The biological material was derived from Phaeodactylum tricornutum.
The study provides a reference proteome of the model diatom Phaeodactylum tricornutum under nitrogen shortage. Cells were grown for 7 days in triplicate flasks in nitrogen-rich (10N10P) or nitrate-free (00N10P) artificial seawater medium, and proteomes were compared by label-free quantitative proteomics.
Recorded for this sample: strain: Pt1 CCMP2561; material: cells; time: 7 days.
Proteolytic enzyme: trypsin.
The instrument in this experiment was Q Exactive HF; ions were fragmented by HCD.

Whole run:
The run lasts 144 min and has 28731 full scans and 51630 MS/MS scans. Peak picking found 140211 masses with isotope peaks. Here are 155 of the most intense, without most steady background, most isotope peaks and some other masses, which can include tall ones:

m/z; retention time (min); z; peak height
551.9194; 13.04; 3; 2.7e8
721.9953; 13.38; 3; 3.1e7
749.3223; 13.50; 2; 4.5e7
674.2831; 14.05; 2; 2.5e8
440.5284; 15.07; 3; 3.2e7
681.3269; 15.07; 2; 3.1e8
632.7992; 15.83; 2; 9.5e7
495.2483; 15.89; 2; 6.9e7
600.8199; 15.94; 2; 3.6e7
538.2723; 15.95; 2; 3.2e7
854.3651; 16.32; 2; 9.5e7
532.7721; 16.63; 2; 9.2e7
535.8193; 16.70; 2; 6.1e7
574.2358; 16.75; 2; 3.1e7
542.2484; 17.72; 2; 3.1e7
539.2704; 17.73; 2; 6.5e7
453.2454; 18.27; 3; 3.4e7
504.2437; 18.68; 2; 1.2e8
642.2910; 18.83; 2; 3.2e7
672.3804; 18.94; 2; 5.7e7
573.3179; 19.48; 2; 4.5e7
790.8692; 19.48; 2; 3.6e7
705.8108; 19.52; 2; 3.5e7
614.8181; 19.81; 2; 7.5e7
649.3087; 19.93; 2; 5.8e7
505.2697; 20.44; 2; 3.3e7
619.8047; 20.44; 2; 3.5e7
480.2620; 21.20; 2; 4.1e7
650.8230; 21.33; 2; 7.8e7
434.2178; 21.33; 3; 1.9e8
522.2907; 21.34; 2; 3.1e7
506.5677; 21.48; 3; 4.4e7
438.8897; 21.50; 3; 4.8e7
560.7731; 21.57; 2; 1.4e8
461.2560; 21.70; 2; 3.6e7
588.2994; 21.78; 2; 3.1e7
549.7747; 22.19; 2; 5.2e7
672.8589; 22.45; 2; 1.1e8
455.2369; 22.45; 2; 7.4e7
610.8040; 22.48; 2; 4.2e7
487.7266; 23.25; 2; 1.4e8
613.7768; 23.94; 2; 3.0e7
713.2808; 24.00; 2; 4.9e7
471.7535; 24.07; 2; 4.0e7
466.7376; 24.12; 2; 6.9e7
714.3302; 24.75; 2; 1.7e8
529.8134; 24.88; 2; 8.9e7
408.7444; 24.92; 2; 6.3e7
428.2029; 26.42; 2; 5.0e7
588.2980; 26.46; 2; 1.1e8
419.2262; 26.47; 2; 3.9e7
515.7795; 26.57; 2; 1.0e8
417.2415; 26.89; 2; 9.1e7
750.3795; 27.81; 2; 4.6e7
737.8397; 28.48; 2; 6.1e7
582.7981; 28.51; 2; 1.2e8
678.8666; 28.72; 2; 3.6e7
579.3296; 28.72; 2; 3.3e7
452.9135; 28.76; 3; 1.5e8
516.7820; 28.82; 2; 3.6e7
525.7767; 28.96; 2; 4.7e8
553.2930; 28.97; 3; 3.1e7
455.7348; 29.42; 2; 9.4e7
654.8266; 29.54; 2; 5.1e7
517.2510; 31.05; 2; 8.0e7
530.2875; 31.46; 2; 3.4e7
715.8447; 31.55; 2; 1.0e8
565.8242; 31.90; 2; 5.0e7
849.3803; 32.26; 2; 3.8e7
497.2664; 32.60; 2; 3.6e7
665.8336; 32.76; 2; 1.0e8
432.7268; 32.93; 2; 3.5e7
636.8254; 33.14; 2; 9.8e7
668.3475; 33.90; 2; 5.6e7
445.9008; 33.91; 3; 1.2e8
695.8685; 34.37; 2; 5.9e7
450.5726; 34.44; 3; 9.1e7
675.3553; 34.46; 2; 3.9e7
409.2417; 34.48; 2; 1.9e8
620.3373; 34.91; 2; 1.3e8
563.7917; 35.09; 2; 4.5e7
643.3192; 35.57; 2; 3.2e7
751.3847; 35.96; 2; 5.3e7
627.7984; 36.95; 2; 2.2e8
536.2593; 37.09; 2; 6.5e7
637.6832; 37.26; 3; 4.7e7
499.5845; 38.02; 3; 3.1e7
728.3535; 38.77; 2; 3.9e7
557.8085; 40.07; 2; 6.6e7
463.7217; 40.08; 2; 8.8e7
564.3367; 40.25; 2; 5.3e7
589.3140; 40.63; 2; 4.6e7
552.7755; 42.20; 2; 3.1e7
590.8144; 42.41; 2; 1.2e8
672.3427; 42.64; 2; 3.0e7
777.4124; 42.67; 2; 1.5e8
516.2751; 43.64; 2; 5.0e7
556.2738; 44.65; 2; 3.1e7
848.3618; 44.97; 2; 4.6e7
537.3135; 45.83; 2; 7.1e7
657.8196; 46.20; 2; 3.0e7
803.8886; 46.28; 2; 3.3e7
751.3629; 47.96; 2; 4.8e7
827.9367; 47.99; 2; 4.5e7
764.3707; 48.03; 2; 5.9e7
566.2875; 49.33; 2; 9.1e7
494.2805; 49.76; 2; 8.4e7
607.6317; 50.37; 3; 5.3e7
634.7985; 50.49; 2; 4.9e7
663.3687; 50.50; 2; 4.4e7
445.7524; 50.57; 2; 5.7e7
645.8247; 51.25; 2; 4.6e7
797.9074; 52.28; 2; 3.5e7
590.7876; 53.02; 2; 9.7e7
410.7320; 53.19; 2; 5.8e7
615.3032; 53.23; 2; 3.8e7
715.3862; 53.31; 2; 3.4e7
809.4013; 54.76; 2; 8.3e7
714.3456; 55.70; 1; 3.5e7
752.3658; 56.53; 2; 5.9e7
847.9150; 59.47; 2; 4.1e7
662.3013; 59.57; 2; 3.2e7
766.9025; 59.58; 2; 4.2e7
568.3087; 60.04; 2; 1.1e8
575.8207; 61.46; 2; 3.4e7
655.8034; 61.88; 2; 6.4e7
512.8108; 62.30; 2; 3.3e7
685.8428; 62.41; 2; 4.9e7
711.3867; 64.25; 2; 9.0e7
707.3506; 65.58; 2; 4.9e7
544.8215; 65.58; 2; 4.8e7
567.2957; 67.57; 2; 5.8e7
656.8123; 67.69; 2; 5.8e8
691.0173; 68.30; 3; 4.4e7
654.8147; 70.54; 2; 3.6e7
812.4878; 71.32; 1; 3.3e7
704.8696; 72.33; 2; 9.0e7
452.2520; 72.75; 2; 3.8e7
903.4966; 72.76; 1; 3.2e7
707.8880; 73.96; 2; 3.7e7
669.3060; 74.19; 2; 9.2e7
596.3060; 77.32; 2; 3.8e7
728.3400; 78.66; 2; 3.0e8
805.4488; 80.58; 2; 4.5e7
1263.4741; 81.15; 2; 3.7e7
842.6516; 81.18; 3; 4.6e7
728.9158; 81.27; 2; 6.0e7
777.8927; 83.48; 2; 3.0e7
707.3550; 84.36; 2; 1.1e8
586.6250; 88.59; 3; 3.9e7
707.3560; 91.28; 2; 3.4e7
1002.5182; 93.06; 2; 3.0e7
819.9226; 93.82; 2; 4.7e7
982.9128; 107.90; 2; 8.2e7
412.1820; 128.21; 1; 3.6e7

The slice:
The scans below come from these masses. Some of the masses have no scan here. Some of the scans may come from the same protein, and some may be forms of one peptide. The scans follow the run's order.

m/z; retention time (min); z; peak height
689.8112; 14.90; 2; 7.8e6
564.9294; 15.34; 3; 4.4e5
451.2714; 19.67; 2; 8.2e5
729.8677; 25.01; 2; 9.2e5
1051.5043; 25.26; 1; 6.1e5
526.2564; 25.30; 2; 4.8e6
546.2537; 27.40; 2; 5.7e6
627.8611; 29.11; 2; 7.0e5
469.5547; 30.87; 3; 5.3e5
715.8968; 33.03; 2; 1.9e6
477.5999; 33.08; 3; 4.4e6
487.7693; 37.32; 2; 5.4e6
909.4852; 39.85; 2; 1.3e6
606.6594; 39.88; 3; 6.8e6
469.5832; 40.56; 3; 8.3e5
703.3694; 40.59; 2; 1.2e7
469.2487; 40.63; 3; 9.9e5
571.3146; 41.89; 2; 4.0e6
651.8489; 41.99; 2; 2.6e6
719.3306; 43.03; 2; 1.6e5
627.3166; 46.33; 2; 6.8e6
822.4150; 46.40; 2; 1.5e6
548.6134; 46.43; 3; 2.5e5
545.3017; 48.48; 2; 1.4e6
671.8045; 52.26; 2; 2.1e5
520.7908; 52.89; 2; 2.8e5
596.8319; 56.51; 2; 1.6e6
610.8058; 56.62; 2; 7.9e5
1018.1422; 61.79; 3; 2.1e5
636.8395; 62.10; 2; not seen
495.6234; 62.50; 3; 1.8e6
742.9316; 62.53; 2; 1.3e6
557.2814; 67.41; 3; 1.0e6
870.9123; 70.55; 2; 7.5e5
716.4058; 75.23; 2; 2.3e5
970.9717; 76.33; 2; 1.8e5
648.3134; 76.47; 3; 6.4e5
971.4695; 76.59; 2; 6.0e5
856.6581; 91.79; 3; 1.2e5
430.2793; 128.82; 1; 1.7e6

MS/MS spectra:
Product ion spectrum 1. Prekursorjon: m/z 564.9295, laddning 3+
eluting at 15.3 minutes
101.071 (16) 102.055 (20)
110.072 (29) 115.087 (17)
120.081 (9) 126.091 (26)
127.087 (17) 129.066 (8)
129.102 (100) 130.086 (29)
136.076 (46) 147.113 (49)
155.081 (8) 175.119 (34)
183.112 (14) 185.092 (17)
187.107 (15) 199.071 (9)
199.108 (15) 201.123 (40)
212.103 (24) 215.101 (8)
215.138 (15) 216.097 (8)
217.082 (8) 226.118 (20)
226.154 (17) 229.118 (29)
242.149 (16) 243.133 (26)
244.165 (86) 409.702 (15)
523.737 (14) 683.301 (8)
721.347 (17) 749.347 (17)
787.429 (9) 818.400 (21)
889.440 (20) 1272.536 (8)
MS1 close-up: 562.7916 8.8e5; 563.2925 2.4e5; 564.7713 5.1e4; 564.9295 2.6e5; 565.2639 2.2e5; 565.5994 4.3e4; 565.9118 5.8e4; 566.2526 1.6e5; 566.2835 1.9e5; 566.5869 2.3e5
Suggested sequence: IDVEEDRDM[Oxidation]TGATPK
Confidence: good, 90%
Protein: Translation initiation factor eIF2B subunit gamma (PHATR_46656, B5Y3C7)
Peak labels: 129.102 is y1-H2O; 244.165 is y2; 147.113 is y1; 201.123 is a2; 229.118 is b2; 130.086 is y1-NH3; 102.055 is immonium E; 226.154 is y2-H2O; 683.301 is y12^2

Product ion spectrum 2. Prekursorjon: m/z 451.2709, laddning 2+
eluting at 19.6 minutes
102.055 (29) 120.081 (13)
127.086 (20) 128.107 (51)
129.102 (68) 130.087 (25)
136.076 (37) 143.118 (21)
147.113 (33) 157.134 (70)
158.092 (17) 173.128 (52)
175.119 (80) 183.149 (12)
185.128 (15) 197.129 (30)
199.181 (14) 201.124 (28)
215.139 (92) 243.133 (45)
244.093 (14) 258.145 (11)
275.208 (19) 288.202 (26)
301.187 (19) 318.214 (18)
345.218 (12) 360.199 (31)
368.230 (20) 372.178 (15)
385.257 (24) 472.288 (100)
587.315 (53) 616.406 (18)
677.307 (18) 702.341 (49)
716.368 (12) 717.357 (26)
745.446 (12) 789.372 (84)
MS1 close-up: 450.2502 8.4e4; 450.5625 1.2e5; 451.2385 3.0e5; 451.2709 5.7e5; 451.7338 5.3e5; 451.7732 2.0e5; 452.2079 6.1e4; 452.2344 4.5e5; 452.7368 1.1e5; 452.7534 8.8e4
Suggested sequence: LEEIVK[Carbamyl]K
Confidence: speculative, 35%
Alternatives: [Carbamyl]-LEEIVKK, speculative, 10%
The site of the modification is ambiguous.
Protein: Transaldolase (PHATR_28222, B5Y3S6), if the peptide is right
Peak labels for the first candidate: 215.139 is a2; 129.102 is y1-H2O; 243.133 is b2; 147.113 is y1; 102.055 is immonium E; 130.087 is y1-NH3; 301.187 is y2-NH3; 318.214 is y2; 372.178 is b3

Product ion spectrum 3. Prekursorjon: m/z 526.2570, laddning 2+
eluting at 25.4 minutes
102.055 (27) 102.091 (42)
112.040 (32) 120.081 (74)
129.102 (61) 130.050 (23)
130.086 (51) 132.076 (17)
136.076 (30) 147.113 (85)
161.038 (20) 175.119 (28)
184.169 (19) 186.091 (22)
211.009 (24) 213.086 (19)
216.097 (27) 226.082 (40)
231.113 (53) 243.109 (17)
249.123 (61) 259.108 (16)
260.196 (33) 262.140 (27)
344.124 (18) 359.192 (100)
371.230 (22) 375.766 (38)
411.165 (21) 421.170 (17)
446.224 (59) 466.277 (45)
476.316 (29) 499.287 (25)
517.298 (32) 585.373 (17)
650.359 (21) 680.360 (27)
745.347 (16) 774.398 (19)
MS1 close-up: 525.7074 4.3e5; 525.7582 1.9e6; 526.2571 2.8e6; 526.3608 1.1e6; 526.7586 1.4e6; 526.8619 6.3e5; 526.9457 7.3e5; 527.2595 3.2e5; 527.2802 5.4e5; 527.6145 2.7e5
Suggested sequence: [Acetyl]-SNQYEQLK
Confidence: firm, 99%
Protein: Transaldolase (PHATR_28222, B5Y3S6)
Peak labels: 147.113 is y1; 129.102 is y1-H2O; 130.086 is y1-NH3; 226.082 is b2-H2O; 260.196 is y2; 517.298 is y4; 136.076 is immonium Y; 216.097 is a2; 680.360 is y5; 102.055 is a1; 499.287 is y4-H2O; 130.050 is b1; 371.230 is y3-NH3; 421.170 is int QYE

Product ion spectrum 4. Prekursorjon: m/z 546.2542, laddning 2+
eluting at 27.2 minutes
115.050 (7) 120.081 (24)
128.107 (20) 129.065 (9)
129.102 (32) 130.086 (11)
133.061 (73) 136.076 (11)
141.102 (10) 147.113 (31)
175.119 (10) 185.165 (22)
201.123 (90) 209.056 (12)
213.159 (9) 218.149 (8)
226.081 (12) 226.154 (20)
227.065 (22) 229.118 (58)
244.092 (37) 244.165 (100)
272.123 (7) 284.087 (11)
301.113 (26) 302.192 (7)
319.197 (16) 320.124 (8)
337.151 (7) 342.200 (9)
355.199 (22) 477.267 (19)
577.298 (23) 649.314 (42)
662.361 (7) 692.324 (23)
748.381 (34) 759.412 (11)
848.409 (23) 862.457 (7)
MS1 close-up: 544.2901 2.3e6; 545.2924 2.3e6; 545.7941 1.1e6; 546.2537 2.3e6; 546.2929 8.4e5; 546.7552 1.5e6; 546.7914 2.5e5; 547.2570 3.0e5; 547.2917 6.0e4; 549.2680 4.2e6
Suggested sequence: DQGVDGFEPK
Confidence: firm, 99%
Protein: Transaldolase (PHATR_28222, B5Y3S6)
Peak labels: 244.165 is y2; 244.092 is b2; 129.102 is y1-H2O; 147.113 is y1; 301.113 is b3; 120.081 is immonium F; 692.324 is y6; 848.409 is y8; 577.298 is y5; 227.065 is b2-NH3; 355.199 is y3-H2O; 226.154 is y2-H2O; 226.081 is b2-H2O; 130.086 is y1-NH3; 284.087 is b3-NH3; 320.124 is int DGF; 272.123 is int GVD

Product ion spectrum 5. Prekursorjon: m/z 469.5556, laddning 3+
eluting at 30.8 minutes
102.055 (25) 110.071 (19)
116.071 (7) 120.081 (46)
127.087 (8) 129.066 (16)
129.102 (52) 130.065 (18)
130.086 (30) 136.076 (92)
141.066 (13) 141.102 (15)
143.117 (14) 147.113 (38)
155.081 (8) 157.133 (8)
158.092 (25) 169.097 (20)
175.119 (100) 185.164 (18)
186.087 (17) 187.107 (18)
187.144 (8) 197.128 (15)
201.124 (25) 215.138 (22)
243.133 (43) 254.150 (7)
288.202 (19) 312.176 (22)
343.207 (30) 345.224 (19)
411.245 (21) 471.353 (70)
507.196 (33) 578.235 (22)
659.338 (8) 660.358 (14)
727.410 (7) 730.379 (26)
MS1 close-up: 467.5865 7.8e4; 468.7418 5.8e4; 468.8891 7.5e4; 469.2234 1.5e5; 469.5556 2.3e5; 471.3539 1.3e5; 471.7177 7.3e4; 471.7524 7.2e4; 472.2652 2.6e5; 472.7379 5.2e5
Suggested sequence: NAGQITELAGC[Carbamidomethyl]DR picked at isotope +2
Confidence: fair, 65%
Protein: Transaldolase (PHATR_28222, B5Y3S6), if the peptide is right
Peak labels: 175.119 is y1; 507.196 is y4; 102.055 is immonium E; 158.092 is a2; 578.235 is y5; 186.087 is b2

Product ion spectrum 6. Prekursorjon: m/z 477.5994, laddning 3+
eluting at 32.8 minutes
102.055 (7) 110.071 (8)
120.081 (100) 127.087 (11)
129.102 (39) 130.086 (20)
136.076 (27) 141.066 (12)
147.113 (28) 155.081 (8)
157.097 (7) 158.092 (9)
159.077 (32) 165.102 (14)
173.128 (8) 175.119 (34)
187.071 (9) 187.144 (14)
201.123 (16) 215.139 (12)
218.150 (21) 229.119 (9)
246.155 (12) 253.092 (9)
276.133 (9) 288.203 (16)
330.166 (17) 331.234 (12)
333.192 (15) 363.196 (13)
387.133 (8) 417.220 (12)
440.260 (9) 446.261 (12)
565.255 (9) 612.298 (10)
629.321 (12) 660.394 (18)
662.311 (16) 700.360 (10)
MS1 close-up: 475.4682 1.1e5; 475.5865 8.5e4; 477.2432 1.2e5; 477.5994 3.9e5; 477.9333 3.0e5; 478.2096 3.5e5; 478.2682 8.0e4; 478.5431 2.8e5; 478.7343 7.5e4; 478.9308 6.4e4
Suggested sequence: KLDASNAATLDIAK
Confidence: firm, 99%
Protein: Transaldolase (PHATR_28222, B5Y3S6)
Peak labels: 129.102 is y1-H2O; 147.113 is y1; 218.150 is y2; 130.086 is y1-NH3; 660.394 is y6; 330.166 is int TLD; 201.123 is y2-NH3; 629.321 is b6; 446.261 is y4; 331.234 is y3; 700.360 is b7; 612.298 is b6-NH3

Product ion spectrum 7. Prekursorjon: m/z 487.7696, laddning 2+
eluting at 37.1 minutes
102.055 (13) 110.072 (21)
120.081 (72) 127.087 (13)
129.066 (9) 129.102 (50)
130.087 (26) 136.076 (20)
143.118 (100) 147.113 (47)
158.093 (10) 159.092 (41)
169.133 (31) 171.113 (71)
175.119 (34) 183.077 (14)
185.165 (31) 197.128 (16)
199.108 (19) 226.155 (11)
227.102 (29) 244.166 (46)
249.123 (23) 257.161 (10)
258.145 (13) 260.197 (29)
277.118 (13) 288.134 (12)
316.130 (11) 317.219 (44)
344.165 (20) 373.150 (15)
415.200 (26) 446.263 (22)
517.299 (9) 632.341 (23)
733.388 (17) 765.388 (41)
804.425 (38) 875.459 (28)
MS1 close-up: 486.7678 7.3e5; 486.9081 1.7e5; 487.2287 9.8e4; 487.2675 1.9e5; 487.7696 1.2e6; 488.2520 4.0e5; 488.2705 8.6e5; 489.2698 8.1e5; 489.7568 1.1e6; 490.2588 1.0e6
Suggested sequence: VAATWEGIK
Confidence: firm, 99%
Protein: Transaldolase (PHATR_28222, B5Y3S6)
Peak labels: 143.118 is a2; 171.113 is b2; 129.102 is y1-H2O; 147.113 is y1; 317.219 is y3; 159.092 is immonium W; 804.425 is y7; 260.197 is y2; 875.459 is y8; 130.087 is y1-NH3; 632.341 is y5; 446.263 is y4; 733.388 is y6; 373.150 is int WEG; 102.055 is immonium E; 288.134 is int TW; 316.130 is int WE

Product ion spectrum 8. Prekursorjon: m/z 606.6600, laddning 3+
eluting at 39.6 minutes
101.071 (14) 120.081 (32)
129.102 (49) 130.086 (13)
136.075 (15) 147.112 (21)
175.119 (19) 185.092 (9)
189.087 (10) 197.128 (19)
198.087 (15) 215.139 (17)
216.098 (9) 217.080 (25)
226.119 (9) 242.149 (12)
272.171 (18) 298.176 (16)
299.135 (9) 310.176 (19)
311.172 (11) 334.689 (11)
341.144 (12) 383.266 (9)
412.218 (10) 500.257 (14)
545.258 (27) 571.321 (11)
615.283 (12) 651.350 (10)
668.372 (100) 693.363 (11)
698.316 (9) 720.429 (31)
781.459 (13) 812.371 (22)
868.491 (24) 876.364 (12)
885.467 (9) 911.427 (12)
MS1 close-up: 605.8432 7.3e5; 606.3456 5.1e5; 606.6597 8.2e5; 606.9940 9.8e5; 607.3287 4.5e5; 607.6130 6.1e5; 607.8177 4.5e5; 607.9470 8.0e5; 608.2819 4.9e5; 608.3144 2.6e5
Suggested sequence: ELKPQDATTNPSLIYK
Confidence: tentative, 60%
Protein: Transaldolase (PHATR_28222, B5Y3S6), if the peptide is right
Peak labels: 129.102 is y1-H2O; 720.429 is y6; 147.112 is y1; 310.176 is y2; 215.139 is a2; 136.075 is immonium Y; 101.071 is immonium Q; 130.086 is y1-NH3; 693.363 is b6-H2O
Probable co-eluting peptide: LTQSLPPGLER (2+), giving 175.119 is y1; 571.321 is y5; 668.372 is y6; 781.459 is y7; 868.491 is y8

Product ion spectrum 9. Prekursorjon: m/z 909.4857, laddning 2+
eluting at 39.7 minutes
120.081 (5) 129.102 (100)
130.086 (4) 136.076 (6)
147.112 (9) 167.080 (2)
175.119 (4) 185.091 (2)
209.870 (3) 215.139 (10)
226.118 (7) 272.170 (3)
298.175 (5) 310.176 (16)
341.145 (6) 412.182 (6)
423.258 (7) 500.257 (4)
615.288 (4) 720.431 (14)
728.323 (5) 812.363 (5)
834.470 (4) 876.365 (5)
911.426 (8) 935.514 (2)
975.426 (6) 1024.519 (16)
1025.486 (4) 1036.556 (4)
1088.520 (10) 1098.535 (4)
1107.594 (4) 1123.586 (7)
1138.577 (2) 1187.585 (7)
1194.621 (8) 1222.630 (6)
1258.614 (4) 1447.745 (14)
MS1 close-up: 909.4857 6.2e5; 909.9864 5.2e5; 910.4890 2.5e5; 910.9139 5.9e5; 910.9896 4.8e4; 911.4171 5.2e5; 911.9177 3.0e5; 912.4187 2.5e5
Suggested sequence: ELKPQDATTNPSLIYK
Confidence: firm, 99%
Protein: Transaldolase (PHATR_28222, B5Y3S6)
Peak labels: 129.102 is y1-H2O; 310.176 is y2; 1447.745 is y13; 720.431 is y6; 215.139 is a2; 147.112 is y1; 423.258 is y3; 136.076 is immonium Y; 412.182 is int PQDA; 341.145 is int PQD; 1222.630 is y11; 298.175 is int PSL; 834.470 is y7; 130.086 is y1-NH3; 1107.594 is y10; 1098.535 is b10; 1036.556 is y9; 935.514 is y8

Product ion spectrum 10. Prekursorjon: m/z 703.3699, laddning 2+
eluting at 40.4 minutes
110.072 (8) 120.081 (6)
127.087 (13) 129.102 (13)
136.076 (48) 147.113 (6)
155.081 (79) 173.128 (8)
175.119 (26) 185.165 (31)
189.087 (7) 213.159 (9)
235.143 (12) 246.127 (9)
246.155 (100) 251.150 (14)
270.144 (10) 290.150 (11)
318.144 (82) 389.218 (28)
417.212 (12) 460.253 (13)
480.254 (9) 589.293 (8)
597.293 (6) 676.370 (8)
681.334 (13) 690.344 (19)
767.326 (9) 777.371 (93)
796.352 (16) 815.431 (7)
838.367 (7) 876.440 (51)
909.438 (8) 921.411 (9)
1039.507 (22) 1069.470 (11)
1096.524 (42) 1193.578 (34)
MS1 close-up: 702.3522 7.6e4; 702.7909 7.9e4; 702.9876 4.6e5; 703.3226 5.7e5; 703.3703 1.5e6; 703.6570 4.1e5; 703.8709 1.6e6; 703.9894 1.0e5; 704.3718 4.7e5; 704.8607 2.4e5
Suggested sequence: IVPGYVSTEVDAR
Confidence: firm, 99%
Protein: Transaldolase (PHATR_28222, B5Y3S6)
Peak labels: 246.155 is y2; 777.371 is y7; 318.144 is int PGY; 155.081 is int PG; 876.440 is y8; 136.076 is immonium Y; 1096.524 is y10; 1193.578 is y11; 185.165 is a2; 175.119 is y1; 1039.507 is y9; 690.344 is y6; 127.087 is int PG-CO; 460.253 is y4; 417.212 is int VPGY; 213.159 is b2; 589.293 is y5; 189.087 is int ST; 597.293 is y11^2
Probable co-eluting peptide: HLTQGDDATVC[Carbamidomethyl]IDNSSAFR (3+), giving 251.150 is b2; 480.254 is b4; 681.334 is y6; 767.326 is b7; 838.367 is b8; 909.438 is y8; 1069.470 is y9

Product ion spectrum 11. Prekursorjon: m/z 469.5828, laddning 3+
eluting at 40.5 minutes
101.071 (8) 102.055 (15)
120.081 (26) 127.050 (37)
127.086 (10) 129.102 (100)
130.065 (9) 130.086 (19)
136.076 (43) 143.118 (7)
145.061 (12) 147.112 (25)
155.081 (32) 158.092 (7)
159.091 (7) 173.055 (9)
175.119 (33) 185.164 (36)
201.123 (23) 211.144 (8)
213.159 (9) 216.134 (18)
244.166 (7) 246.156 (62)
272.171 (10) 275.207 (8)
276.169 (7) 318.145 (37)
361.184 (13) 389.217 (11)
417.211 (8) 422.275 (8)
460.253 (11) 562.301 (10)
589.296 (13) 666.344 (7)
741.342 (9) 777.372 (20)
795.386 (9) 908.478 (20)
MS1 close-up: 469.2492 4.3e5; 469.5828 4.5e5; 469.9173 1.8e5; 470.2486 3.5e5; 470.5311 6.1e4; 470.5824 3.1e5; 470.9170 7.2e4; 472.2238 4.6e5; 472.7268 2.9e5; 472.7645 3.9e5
Suggested sequence: IVPGYVSTEVDAR picked at isotope +1
Confidence: firm, 99%
Protein: Transaldolase (PHATR_28222, B5Y3S6)
Peak labels: 246.156 is y2; 136.076 is immonium Y; 318.145 is int PGY; 185.164 is a2; 175.119 is y1; 777.372 is y7; 102.055 is immonium E; 361.184 is y3; 589.296 is y5; 460.253 is y4; 213.159 is b2; 417.211 is int VPGY; 158.092 is y1-NH3

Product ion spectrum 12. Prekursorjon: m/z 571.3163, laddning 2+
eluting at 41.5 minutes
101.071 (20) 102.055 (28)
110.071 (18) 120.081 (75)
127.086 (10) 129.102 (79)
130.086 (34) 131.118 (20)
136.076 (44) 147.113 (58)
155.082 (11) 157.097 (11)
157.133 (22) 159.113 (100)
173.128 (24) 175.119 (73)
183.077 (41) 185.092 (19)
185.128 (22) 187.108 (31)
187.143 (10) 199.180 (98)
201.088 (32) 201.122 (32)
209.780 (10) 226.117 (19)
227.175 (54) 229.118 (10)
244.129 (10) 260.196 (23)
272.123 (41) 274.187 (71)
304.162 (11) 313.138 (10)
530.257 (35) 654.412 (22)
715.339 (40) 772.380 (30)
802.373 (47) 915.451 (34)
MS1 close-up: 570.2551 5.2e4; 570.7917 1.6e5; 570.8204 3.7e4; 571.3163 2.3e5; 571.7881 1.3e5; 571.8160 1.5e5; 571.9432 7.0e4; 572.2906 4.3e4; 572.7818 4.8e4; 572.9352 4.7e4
Suggested sequence: LLLSPNDDVR
Confidence: firm, 99%
Protein: Importin subunit alpha (PHATRDRAFT_29174, B7G5I4)
Peak labels: 199.180 is a2; 175.119 is y1; 274.187 is y2; 227.175 is b2; 802.373 is y7; 715.339 is y6; 915.451 is y8

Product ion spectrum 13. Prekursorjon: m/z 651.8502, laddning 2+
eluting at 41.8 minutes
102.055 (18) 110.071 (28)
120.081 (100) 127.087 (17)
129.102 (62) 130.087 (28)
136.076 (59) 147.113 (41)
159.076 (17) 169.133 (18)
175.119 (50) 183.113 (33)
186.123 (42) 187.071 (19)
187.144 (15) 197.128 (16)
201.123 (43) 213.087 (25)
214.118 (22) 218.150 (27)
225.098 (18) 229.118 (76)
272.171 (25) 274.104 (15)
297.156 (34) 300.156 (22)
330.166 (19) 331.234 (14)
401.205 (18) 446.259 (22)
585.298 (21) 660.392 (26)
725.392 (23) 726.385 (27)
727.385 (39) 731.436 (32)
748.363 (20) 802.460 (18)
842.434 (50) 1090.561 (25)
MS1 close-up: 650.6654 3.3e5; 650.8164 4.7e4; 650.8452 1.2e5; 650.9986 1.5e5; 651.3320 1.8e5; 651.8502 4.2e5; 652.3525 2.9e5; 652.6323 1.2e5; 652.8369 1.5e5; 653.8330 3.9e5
Against scan 6, this peptide measures about 128.09 Da lighter. The peaks in common include scan 6's y1, y2, y3, y4 and y6.
Suggested sequence: LDASNAATLDIAK
Confidence: firm, 99%
Protein: Transaldolase (PHATR_28222, B5Y3S6)
Peak labels: 229.118 is b2; 129.102 is y1-H2O; 201.123 is a2; 147.113 is y1; 731.436 is y7; 130.087 is y1-NH3; 218.150 is y2; 660.392 is y6; 300.156 is b3; 446.259 is y4; 330.166 is int TLD; 802.460 is y8; 401.205 is int ATLD; 274.104 is int DAS; 331.234 is y3

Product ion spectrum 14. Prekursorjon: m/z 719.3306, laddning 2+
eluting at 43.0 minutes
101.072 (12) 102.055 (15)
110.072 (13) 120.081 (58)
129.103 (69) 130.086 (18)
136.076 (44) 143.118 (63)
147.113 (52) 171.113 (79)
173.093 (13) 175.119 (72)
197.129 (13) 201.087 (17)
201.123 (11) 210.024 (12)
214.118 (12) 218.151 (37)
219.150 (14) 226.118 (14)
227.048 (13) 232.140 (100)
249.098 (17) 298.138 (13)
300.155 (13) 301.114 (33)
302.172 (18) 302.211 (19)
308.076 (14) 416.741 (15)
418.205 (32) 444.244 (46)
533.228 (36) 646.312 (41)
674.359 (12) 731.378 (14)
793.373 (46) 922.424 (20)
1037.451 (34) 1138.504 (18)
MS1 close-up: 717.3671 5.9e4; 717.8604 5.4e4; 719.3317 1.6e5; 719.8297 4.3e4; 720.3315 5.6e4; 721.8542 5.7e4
Suggested sequence: VAETDEFLDADGR
Confidence: firm, 99%
Protein: DUF5880 domain-containing protein (PTTT1_LOCUS2442, A0A8J9WYP3)
Peak labels: 232.140 is y2; 171.113 is b2; 175.119 is y1; 143.118 is a2; 120.081 is immonium F; 793.373 is y7; 646.312 is y6; 533.228 is y5; 1037.451 is y9; 418.205 is y4; 922.424 is y8; 1138.504 is y10; 201.087 is int AE; 102.055 is immonium E; 173.093 is int AE-CO; 300.155 is b3

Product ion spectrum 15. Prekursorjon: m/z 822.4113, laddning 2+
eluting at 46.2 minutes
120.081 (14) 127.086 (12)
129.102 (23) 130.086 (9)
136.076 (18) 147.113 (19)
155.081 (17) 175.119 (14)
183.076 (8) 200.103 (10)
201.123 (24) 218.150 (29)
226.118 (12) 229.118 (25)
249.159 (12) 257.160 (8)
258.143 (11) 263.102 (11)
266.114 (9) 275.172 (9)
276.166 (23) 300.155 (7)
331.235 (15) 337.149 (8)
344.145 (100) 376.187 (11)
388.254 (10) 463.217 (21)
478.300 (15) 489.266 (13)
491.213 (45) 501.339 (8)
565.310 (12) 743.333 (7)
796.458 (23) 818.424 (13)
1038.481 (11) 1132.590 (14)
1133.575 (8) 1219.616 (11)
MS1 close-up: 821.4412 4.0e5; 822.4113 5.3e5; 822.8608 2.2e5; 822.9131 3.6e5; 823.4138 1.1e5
Suggested sequence: AQGPASGGSISDDLLQK
Confidence: firm, 99%
Protein: Demethylmenaquinone methyltransferase (PTTT1_LOCUS46377, A0A8J9T519)
Peak labels: 129.102 is y1-H2O; 147.113 is y1; 1132.590 is y11; 818.424 is y7; 1219.616 is y12; 258.143 is y2-NH3; 200.103 is b2; 388.254 is y3; 130.086 is y1-NH3; 275.172 is y2; 257.160 is y2-H2O; 183.076 is b2-NH3; 501.339 is y4; 337.149 is b4-NH3

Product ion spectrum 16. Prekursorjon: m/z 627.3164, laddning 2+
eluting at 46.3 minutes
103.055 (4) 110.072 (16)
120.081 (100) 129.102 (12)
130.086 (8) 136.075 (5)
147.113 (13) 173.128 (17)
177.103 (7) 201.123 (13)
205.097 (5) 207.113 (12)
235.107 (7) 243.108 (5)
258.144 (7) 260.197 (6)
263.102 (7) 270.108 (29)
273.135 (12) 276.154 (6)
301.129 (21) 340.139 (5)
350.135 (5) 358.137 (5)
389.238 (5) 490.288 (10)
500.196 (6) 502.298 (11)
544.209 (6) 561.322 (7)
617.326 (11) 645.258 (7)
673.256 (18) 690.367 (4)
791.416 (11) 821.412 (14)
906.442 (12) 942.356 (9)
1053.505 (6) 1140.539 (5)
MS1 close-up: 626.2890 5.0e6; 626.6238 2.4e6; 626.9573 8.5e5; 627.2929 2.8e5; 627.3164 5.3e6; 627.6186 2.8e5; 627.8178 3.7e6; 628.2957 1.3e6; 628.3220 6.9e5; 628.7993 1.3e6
Suggested sequence: LSFDTEATIEK
Confidence: firm, 99%
Protein: Transaldolase (PHATR_28222, B5Y3S6)
Peak labels: 120.081 is immonium F; 173.128 is a2; 201.123 is b2; 147.113 is y1; 129.102 is y1-H2O; 207.113 is int SF-CO; 906.442 is y8; 791.416 is y7; 490.288 is y4; 130.086 is y1-NH3; 561.322 is y5; 258.144 is y2-H2O; 263.102 is int FD; 235.107 is int SF; 1053.505 is y9; 276.154 is y2; 389.238 is y3; 350.135 is int SFD; 1140.539 is y10; 690.367 is y6
Probable co-eluting peptide: HYGEGEPGDLGFDGGQLK (3+), giving 260.197 is y2; 301.129 is b2; 502.298 is y5; 617.326 is y6; 673.256 is b6; 821.412 is y8; 942.356 is b9

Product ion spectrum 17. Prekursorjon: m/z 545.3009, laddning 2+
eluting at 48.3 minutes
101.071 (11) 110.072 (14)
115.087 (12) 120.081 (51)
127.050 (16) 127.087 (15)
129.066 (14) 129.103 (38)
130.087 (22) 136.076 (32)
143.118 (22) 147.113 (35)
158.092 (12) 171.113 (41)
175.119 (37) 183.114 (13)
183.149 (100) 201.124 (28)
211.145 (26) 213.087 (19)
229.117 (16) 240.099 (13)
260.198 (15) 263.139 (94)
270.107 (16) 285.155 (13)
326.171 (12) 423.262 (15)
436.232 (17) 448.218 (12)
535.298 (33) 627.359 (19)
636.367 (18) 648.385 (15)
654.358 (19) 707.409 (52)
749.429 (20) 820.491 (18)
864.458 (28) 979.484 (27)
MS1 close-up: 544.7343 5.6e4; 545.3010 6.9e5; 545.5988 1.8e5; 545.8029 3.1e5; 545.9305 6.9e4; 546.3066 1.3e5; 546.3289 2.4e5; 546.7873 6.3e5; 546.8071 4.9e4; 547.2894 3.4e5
Suggested sequence: GDPLAGGVYIK
Confidence: firm, 99%
Protein: Uncharacterized protein (PTTT1_LOCUS14754, A0A8J9S2J6)
Peak labels: 707.409 is y7; 129.103 is y1-H2O; 147.113 is y1; 136.076 is immonium Y; 130.087 is y1-NH3; 636.367 is y6; 820.491 is y8; 270.107 is b3; 260.198 is y2; 423.262 is y3; 285.155 is int AGGV; 326.171 is int DPL

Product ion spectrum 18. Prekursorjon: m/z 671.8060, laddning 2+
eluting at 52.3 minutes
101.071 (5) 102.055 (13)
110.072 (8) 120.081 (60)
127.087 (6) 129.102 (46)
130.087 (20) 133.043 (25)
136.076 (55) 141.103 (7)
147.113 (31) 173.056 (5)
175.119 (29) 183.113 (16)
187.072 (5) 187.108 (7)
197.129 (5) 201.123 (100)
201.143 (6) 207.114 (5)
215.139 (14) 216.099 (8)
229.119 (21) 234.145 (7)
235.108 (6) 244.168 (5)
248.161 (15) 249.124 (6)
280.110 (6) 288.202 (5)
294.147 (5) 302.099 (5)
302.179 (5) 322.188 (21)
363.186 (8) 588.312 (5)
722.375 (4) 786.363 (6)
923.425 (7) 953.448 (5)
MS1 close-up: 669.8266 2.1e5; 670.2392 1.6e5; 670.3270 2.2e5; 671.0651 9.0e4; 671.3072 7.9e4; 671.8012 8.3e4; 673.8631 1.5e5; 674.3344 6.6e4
Suggested sequence: DLC[Carbamidomethyl]FDTNIDTK picked at isotope +1
Confidence: firm, 99%
Protein: DUF5880 domain-containing protein (PTTT1_LOCUS2442, A0A8J9WYP3)
Peak labels: 201.123 is a2; 120.081 is immonium F; 129.102 is y1-H2O; 147.113 is y1; 133.043 is immonium C(cam); 229.119 is b2; 130.087 is y1-NH3; 248.161 is y2; 216.099 is int TN; 363.186 is y3; 953.448 is y8

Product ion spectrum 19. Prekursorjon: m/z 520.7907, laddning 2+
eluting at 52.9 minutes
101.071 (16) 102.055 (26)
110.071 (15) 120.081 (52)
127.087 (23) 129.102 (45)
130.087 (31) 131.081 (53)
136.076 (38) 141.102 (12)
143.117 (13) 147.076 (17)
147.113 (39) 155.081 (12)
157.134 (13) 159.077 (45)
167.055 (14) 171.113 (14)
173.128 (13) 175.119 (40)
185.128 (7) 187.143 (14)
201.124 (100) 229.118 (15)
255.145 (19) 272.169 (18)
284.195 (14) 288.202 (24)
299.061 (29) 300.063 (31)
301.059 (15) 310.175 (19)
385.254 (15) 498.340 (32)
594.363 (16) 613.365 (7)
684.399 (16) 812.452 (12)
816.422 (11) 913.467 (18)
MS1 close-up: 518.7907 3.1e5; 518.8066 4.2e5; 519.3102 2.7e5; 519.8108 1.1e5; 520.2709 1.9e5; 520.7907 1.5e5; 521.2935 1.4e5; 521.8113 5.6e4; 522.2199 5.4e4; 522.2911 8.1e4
Suggested sequence: DIQADILPR
Confidence: firm, 99%
Protein: AP complex subunit sigma (PTTT1_LOCUS13760, A0A8J9X337)
Peak labels: 201.124 is a2; 175.119 is y1; 498.340 is y4; 255.145 is y2-NH3; 272.169 is y2; 101.071 is immonium Q; 684.399 is y6; 385.254 is y3; 229.118 is b2; 812.452 is y7; 613.365 is y5

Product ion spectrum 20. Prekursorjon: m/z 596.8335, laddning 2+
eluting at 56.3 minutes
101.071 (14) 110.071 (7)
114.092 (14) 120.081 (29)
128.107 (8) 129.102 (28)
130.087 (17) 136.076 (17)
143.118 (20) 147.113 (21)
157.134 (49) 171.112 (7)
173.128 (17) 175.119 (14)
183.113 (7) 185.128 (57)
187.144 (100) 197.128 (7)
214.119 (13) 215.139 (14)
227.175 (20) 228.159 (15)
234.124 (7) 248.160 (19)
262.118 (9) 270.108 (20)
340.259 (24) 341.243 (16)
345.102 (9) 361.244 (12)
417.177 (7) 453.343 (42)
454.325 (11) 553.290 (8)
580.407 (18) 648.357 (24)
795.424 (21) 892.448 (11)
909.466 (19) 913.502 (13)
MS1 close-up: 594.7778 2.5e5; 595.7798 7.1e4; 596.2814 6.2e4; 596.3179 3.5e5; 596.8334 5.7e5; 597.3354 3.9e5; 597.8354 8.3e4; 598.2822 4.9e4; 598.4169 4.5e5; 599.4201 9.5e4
Suggested sequence: LAVNFGTEITK
Confidence: firm, 99%
Protein: Transaldolase (PHATR_28222, B5Y3S6)
Peak labels: 185.128 is b2; 157.134 is a2; 120.081 is immonium F; 129.102 is y1-H2O; 648.357 is y6; 147.113 is y1; 795.424 is y7; 909.466 is y8; 248.160 is y2; 130.087 is y1-NH3; 361.244 is y3; 892.448 is y8-NH3

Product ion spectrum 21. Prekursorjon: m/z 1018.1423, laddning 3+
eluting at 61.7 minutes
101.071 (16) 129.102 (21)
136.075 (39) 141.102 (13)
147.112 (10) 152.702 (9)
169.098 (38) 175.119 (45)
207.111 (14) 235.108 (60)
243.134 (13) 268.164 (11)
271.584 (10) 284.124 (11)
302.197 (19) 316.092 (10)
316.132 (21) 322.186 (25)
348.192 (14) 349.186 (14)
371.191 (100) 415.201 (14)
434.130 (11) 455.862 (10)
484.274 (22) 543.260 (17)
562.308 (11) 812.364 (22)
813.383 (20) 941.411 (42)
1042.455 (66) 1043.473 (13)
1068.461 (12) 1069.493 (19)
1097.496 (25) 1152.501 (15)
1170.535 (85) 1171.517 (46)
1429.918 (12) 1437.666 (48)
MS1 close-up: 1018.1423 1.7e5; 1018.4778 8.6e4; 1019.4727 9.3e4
Suggested sequence: LEQLPAM[Oxidation]VQGVM[Oxidation]GNDPAVQTEC[Carbamidomethyl]TTQFR
Confidence: good, 90%
Protein: Importin subunit alpha (PHATRDRAFT_29174, B7G5I4)
Peak labels: 371.191 is b3; 1170.535 is y9; 1042.455 is y8; 1437.666 is y12; 175.119 is y1; 941.411 is y7; 169.098 is int PA; 322.186 is y2; 484.274 is b4; 812.364 is y6; 316.132 is int PAM[Oxidation]; 543.260 is int PAM[Oxidation]VQ; 101.071 is immonium Q; 1152.501 is y9-H2O; 415.201 is int PAM[Oxidation]V; 243.134 is b2; 141.102 is int PA-CO; 284.124 is int DPA; 434.130 is int M[Oxidation]GND; 268.164 is int PAV

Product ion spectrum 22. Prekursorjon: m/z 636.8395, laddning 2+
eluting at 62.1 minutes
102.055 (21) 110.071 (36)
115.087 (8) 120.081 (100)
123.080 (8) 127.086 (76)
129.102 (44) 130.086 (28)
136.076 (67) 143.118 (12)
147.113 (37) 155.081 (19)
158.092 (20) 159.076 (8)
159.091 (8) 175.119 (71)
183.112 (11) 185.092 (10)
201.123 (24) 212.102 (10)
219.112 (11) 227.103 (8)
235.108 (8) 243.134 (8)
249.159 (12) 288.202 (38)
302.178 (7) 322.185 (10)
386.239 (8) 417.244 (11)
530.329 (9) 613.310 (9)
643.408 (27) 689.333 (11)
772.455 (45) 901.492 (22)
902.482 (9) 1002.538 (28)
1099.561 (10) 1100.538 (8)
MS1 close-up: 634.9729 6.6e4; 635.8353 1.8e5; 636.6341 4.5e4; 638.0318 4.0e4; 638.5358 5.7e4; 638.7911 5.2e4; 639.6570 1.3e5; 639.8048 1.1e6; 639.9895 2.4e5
Suggested sequence: GPNTEELLELR picked at isotope +2
Confidence: firm, 98%
Protein: DUF5880 domain-containing protein (PTTT1_LOCUS2442, A0A8J9WYP3)
Peak labels: 127.086 is a2; 175.119 is y1; 772.455 is y6; 288.202 is y2; 1002.538 is y8; 643.408 is y5; 901.492 is y7; 102.055 is immonium E; 158.092 is y1-NH3; 155.081 is b2; 417.244 is y3; 1099.561 is y9-NH3; 212.102 is int PN; 530.329 is y4; 243.134 is int EL

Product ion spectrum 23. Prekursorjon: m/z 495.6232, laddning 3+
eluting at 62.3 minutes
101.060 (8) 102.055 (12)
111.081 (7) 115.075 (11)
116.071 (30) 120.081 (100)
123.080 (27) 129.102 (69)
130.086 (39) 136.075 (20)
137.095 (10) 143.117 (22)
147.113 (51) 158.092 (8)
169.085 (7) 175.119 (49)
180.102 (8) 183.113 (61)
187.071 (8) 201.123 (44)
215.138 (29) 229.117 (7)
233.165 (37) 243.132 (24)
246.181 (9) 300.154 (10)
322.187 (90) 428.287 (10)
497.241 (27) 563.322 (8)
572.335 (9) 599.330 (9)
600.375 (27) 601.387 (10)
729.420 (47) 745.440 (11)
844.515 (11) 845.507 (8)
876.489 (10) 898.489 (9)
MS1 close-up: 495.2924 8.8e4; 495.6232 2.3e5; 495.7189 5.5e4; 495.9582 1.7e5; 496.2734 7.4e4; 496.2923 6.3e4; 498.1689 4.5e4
Suggested sequence: EVIEGIVKEELVK
Confidence: firm, 99%
Protein: Demethylmenaquinone methyltransferase (PTTT1_LOCUS46377, A0A8J9T519)
Peak labels: 129.102 is y1-H2O; 147.113 is y1; 201.123 is a2; 130.086 is y1-NH3; 102.055 is a1; 745.440 is y6; 844.515 is y7; 300.154 is int IEG; 572.335 is y10^2; 246.181 is y2; 563.322 is y10-H2O^2; 229.117 is b2

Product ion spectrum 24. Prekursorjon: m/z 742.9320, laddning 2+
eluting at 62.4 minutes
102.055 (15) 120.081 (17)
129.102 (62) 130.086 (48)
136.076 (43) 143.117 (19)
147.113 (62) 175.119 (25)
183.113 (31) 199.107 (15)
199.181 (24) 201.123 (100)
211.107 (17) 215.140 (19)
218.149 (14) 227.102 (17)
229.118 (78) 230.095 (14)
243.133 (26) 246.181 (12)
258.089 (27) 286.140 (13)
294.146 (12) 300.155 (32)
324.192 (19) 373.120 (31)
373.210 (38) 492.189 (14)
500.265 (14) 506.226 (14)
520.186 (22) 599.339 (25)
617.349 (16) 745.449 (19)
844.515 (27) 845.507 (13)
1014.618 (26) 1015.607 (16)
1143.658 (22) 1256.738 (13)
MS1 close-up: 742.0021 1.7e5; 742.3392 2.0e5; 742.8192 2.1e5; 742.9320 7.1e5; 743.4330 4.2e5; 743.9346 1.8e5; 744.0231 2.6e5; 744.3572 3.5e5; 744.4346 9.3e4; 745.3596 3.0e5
The same neutral mass as scan 23, at another charge and at about the same time. Recurring here: scan 23's b2, y1, y2, y6 and y7.
Suggested sequence: EVIEGIVKEELVK
Confidence: firm, 99%
Protein: Demethylmenaquinone methyltransferase (PTTT1_LOCUS46377, A0A8J9T519)
Peak labels: 201.123 is a2; 229.118 is b2; 129.102 is y1-H2O; 147.113 is y1; 130.086 is y1-NH3; 300.155 is int IEG; 844.515 is y7; 1014.618 is y9; 243.133 is int IE; 599.339 is y5-H2O; 1143.658 is y10; 215.140 is int IE-CO; 745.449 is y6; 324.192 is b3-H2O; 211.107 is b2-H2O; 617.349 is y5; 102.055 is a1; 1256.738 is y11; 246.181 is y2

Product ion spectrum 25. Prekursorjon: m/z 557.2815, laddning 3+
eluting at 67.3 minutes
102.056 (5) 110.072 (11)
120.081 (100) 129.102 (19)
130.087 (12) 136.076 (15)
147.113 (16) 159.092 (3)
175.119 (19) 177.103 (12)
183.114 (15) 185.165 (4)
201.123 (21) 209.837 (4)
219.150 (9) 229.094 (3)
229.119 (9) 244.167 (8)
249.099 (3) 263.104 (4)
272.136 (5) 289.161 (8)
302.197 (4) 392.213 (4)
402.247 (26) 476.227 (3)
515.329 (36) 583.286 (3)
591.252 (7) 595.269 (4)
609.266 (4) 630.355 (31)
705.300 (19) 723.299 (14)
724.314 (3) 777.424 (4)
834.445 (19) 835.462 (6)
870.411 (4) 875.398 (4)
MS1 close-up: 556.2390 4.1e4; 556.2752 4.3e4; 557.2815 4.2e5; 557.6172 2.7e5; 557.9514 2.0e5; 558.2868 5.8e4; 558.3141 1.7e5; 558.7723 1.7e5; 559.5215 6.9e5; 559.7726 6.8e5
Suggested sequence: EVQHDNLGFDLLNR
Confidence: firm, 99%
Protein: Translation initiation factor IF-3 (PTTT1_LOCUS55343, A0A8J9X9N0)
Peak labels: 120.081 is immonium F; 515.329 is y4; 630.355 is y5; 402.247 is y3; 201.123 is a2; 175.119 is y1; 705.300 is b6-H2O; 834.445 is y7; 723.299 is b6; 110.072 is immonium H; 229.119 is b2; 289.161 is y2; 591.252 is b5-H2O; 102.056 is a1; 272.136 is y2-NH3; 777.424 is y6; 609.266 is b5; 263.104 is int FD; 875.398 is b8-H2O; 476.227 is b4-H2O

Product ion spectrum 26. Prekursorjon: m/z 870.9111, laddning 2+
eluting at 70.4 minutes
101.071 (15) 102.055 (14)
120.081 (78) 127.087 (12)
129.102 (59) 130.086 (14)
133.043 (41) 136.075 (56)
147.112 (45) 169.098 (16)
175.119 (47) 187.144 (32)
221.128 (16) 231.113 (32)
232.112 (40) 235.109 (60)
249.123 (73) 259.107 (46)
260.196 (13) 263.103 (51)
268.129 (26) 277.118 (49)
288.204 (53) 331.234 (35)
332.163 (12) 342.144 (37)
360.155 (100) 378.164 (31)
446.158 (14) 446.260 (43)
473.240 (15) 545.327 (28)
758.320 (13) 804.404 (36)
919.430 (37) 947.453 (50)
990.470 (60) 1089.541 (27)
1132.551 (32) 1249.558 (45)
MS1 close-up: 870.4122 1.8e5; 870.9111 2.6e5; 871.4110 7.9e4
Suggested sequence: EFTIC[Carbamidomethyl]VADSGDVDAIK picked at isotope +1
Confidence: firm, 99%
Protein: Transaldolase (PHATR_28222, B5Y3S6)
Peak labels: 360.155 is b3-H2O; 120.081 is immonium F; 249.123 is a2; 990.470 is y10; 129.102 is y1-H2O; 277.118 is b2; 259.107 is b2-H2O; 147.112 is y1; 1249.558 is y12; 446.260 is y4; 133.043 is immonium C(cam); 919.430 is y9; 804.404 is y8; 331.234 is y3; 378.164 is b3; 545.327 is y5; 1089.541 is y11; 473.240 is b4-H2O; 102.055 is a1; 130.086 is y1-NH3; 260.196 is y2

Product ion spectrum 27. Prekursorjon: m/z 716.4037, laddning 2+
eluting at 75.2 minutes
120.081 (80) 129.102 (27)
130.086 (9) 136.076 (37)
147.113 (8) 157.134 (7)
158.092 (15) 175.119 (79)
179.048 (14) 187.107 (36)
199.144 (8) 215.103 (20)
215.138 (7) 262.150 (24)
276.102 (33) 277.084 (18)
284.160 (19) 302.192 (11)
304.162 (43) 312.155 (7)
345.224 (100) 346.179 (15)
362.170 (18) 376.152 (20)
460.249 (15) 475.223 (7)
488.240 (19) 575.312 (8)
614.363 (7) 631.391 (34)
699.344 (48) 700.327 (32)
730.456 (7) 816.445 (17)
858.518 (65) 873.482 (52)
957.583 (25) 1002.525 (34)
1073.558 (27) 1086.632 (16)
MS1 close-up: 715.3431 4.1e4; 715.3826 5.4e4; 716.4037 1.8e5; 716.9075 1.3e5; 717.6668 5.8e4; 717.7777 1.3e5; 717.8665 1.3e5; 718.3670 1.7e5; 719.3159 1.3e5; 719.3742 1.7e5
Suggested sequence: VVM[Oxidation]EVGAVPIFVR
Confidence: firm, 99%
Protein: Importin subunit alpha (PHATRDRAFT_29174, B7G5I4)
Peak labels: 120.081 is immonium F; 175.119 is y1; 858.518 is y8; 631.391 is y5; 957.583 is y9; 376.152 is int VM[Oxidation]E; 1086.632 is y10; 346.179 is b3; 158.092 is y1-NH3; 199.144 is b2; 475.223 is b4; 614.363 is y5-NH3; 730.456 is y6

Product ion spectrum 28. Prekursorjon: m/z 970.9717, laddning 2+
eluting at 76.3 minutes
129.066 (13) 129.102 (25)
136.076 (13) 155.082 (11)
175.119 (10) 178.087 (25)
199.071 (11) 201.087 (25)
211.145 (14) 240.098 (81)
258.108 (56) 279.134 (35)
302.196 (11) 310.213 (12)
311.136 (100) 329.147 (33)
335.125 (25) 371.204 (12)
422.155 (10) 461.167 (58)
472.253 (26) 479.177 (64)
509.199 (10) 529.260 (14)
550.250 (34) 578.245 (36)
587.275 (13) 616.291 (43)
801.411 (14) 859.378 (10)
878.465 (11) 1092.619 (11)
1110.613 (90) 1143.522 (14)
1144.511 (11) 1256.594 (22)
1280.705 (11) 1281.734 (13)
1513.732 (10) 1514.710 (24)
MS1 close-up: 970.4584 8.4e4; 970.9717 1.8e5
Suggested sequence: EQAVWALGNIAGDSPPC[Carbamidomethyl]R
Confidence: firm, 99%
Protein: Importin subunit alpha (PHATRDRAFT_29174, B7G5I4)
Peak labels: 311.136 is b3-H2O; 240.098 is b2-H2O; 258.108 is b2; 616.291 is y5; 329.147 is b3; 1256.594 is y12; 1143.522 is y11; 529.260 is y4; 859.378 is y8; 175.119 is y1; 1513.732 is y14

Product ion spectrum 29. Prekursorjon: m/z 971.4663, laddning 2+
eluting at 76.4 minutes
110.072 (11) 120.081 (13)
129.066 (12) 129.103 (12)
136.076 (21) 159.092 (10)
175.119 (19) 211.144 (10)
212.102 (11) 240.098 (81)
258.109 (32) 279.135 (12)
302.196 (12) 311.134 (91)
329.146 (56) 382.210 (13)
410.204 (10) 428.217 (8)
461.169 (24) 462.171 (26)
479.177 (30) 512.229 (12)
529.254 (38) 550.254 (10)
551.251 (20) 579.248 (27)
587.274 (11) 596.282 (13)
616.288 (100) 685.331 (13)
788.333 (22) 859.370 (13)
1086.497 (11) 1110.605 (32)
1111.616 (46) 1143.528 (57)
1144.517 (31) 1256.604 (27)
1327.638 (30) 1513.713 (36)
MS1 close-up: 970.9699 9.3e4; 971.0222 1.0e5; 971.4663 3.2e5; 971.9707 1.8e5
Suggested sequence: EQAVWALGNIAGDSPPC[Carbamidomethyl]R picked at isotope +1
Confidence: firm, 99%
Protein: Importin subunit alpha (PHATRDRAFT_29174, B7G5I4)
Peak labels: 616.288 is y5; 311.134 is b3-H2O; 240.098 is b2-H2O; 1143.528 is y11; 329.146 is b3; 529.254 is y4; 1513.713 is y14; 258.109 is b2; 1327.638 is y13; 1256.604 is y12; 788.333 is y7; 175.119 is y1; 596.282 is b5-H2O; 685.331 is b6; 859.370 is y8; 512.229 is y4-NH3; 129.066 is int AG; 1086.497 is y10; 410.204 is b4-H2O; 159.092 is immonium W; 428.217 is b4

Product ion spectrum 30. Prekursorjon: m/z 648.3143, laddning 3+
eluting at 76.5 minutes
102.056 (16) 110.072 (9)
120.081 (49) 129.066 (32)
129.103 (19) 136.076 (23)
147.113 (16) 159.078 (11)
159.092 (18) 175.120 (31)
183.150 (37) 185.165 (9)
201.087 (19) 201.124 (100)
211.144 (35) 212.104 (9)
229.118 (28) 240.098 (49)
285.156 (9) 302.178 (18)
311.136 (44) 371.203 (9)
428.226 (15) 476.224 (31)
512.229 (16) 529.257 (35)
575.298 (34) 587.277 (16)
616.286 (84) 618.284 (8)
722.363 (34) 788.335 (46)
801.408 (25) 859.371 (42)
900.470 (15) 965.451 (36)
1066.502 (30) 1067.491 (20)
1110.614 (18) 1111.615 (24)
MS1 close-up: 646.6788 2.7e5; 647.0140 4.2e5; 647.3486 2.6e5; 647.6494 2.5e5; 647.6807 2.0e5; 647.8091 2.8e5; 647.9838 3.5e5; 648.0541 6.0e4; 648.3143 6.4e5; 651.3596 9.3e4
Suggested sequence: EQAVWALGNIAGDSPPC[Carbamidomethyl]R picked at isotope +2
Confidence: good, 85%
Protein: Importin subunit alpha (PHATRDRAFT_29174, B7G5I4)
Peak labels: 616.286 is y5; 240.098 is b2-H2O; 788.335 is y7; 311.136 is b3-H2O; 859.371 is y8; 529.257 is y4; 175.120 is y1; 159.092 is immonium W; 102.056 is a1; 512.229 is y4-NH3; 428.226 is int AVWA; 285.156 is int LGN

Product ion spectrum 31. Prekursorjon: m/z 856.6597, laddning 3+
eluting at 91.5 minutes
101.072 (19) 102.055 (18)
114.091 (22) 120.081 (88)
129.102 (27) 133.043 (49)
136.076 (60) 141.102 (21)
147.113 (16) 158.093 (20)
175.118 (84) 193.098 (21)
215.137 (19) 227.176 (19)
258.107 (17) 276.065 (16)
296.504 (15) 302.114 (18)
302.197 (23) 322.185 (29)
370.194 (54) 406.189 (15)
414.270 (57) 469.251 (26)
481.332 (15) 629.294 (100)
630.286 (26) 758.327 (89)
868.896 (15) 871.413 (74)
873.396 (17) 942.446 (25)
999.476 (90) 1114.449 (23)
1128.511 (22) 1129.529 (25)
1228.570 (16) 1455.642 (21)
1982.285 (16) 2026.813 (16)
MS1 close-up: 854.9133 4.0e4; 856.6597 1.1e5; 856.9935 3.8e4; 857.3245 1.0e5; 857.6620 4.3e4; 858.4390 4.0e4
Suggested sequence: no confident match

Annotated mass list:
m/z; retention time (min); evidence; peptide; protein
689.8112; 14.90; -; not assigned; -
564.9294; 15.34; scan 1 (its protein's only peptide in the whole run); IDVEEDRDM[Oxidation]TGATPK; Translation initiation factor eIF2B subunit gamma (B5Y3C7) (rests on one peptide)
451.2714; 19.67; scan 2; LEEIVK[Carbamyl]K (only a guess); Transaldolase (B5Y3S6), if the peptide is right
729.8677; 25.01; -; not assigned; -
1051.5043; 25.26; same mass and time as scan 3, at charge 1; [Acetyl]-SNQYEQLK; Transaldolase (B5Y3S6)
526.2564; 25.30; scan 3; [Acetyl]-SNQYEQLK; Transaldolase (B5Y3S6)
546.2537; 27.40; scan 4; DQGVDGFEPK; Transaldolase (B5Y3S6)
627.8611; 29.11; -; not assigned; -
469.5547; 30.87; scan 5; NAGQITELAGC[Carbamidomethyl]DR picked at isotope +2 (uncertain); Transaldolase (B5Y3S6), if the peptide is right
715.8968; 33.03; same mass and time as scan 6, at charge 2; KLDASNAATLDIAK; Transaldolase (B5Y3S6)
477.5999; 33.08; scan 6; KLDASNAATLDIAK; Transaldolase (B5Y3S6)
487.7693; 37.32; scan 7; VAATWEGIK; Transaldolase (B5Y3S6)
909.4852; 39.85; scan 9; ELKPQDATTNPSLIYK; Transaldolase (B5Y3S6)
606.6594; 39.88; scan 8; ELKPQDATTNPSLIYK (uncertain); Transaldolase (B5Y3S6), if the peptide is right
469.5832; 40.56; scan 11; IVPGYVSTEVDAR picked at isotope +1; Transaldolase (B5Y3S6)
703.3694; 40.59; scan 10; IVPGYVSTEVDAR; Transaldolase (B5Y3S6)
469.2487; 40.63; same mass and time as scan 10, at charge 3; IVPGYVSTEVDAR; Transaldolase (B5Y3S6)
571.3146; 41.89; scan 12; LLLSPNDDVR; Importin subunit alpha (B7G5I4)
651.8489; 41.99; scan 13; LDASNAATLDIAK; Transaldolase (B5Y3S6)
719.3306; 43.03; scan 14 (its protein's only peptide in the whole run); VAETDEFLDADGR; DUF5880 domain-containing protein (A0A8J9WYP3) (rests on one peptide)
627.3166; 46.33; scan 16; LSFDTEATIEK; Transaldolase (B5Y3S6)
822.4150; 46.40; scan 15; AQGPASGGSISDDLLQK; Demethylmenaquinone methyltransferase (A0A8J9T519)
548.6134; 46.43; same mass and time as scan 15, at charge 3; AQGPASGGSISDDLLQK; Demethylmenaquinone methyltransferase (A0A8J9T519)
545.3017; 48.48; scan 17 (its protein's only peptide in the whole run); GDPLAGGVYIK; Uncharacterized protein (A0A8J9S2J6) (rests on one peptide)
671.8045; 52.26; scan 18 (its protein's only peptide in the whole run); DLC[Carbamidomethyl]FDTNIDTK picked at isotope +1; DUF5880 domain-containing protein (A0A8J9WYP3) (rests on one peptide)
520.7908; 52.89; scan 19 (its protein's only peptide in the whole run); DIQADILPR; AP complex subunit sigma (A0A8J9X337) (rests on one peptide)
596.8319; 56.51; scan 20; LAVNFGTEITK; Transaldolase (B5Y3S6)
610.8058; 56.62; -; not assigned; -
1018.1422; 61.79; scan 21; LEQLPAM[Oxidation]VQGVM[Oxidation]GNDPAVQTEC[Carbamidomethyl]TTQFR; Importin subunit alpha (B7G5I4)
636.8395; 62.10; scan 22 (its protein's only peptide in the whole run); GPNTEELLELR picked at isotope +2; DUF5880 domain-containing protein (A0A8J9WYP3) (rests on one peptide)
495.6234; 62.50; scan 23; EVIEGIVKEELVK; Demethylmenaquinone methyltransferase (A0A8J9T519)
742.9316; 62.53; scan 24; EVIEGIVKEELVK; Demethylmenaquinone methyltransferase (A0A8J9T519)
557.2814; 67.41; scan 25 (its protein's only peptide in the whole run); EVQHDNLGFDLLNR; Translation initiation factor IF-3 (A0A8J9X9N0) (rests on one peptide)
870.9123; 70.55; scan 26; EFTIC[Carbamidomethyl]VADSGDVDAIK picked at isotope +1; Transaldolase (B5Y3S6)
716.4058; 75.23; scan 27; VVM[Oxidation]EVGAVPIFVR; Importin subunit alpha (B7G5I4)
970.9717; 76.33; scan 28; EQAVWALGNIAGDSPPC[Carbamidomethyl]R; Importin subunit alpha (B7G5I4)
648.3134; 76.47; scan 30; EQAVWALGNIAGDSPPC[Carbamidomethyl]R picked at isotope +2; Importin subunit alpha (B7G5I4)
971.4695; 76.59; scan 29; EQAVWALGNIAGDSPPC[Carbamidomethyl]R picked at isotope +1; Importin subunit alpha (B7G5I4)
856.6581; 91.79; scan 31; not assigned; -
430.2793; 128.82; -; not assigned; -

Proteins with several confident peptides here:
- Scans 3, 4, 6, 7, 9, 10, 11, 13, 16, 20 and 26: 10 peptides of Transaldolase (PHATR_28222, B5Y3S6). These scans cover residues 2-41, 74-108, 130-138, 186-195 and 259-272 of its 316 residues. Scans 2, 5 and 8 may belong here too.
- Scans 12, 21, 27, 28, 29 and 30: 4 peptides of Importin subunit alpha (PHATRDRAFT_29174, B7G5I4). These scans cover residues 85-111 and 167-207 of its 544 residues.
- Scans 14, 18 and 22: 3 peptides of DUF5880 domain-containing protein (PTTT1_LOCUS2442, A0A8J9WYP3). These scans cover residues 118-128, 170-182 and 280-290 of its 353 residues.
- Scans 15, 23 and 24: 2 peptides of Demethylmenaquinone methyltransferase (PTTT1_LOCUS46377, A0A8J9T519). These scans cover residues 23-39 and 224-236 of its 281 residues.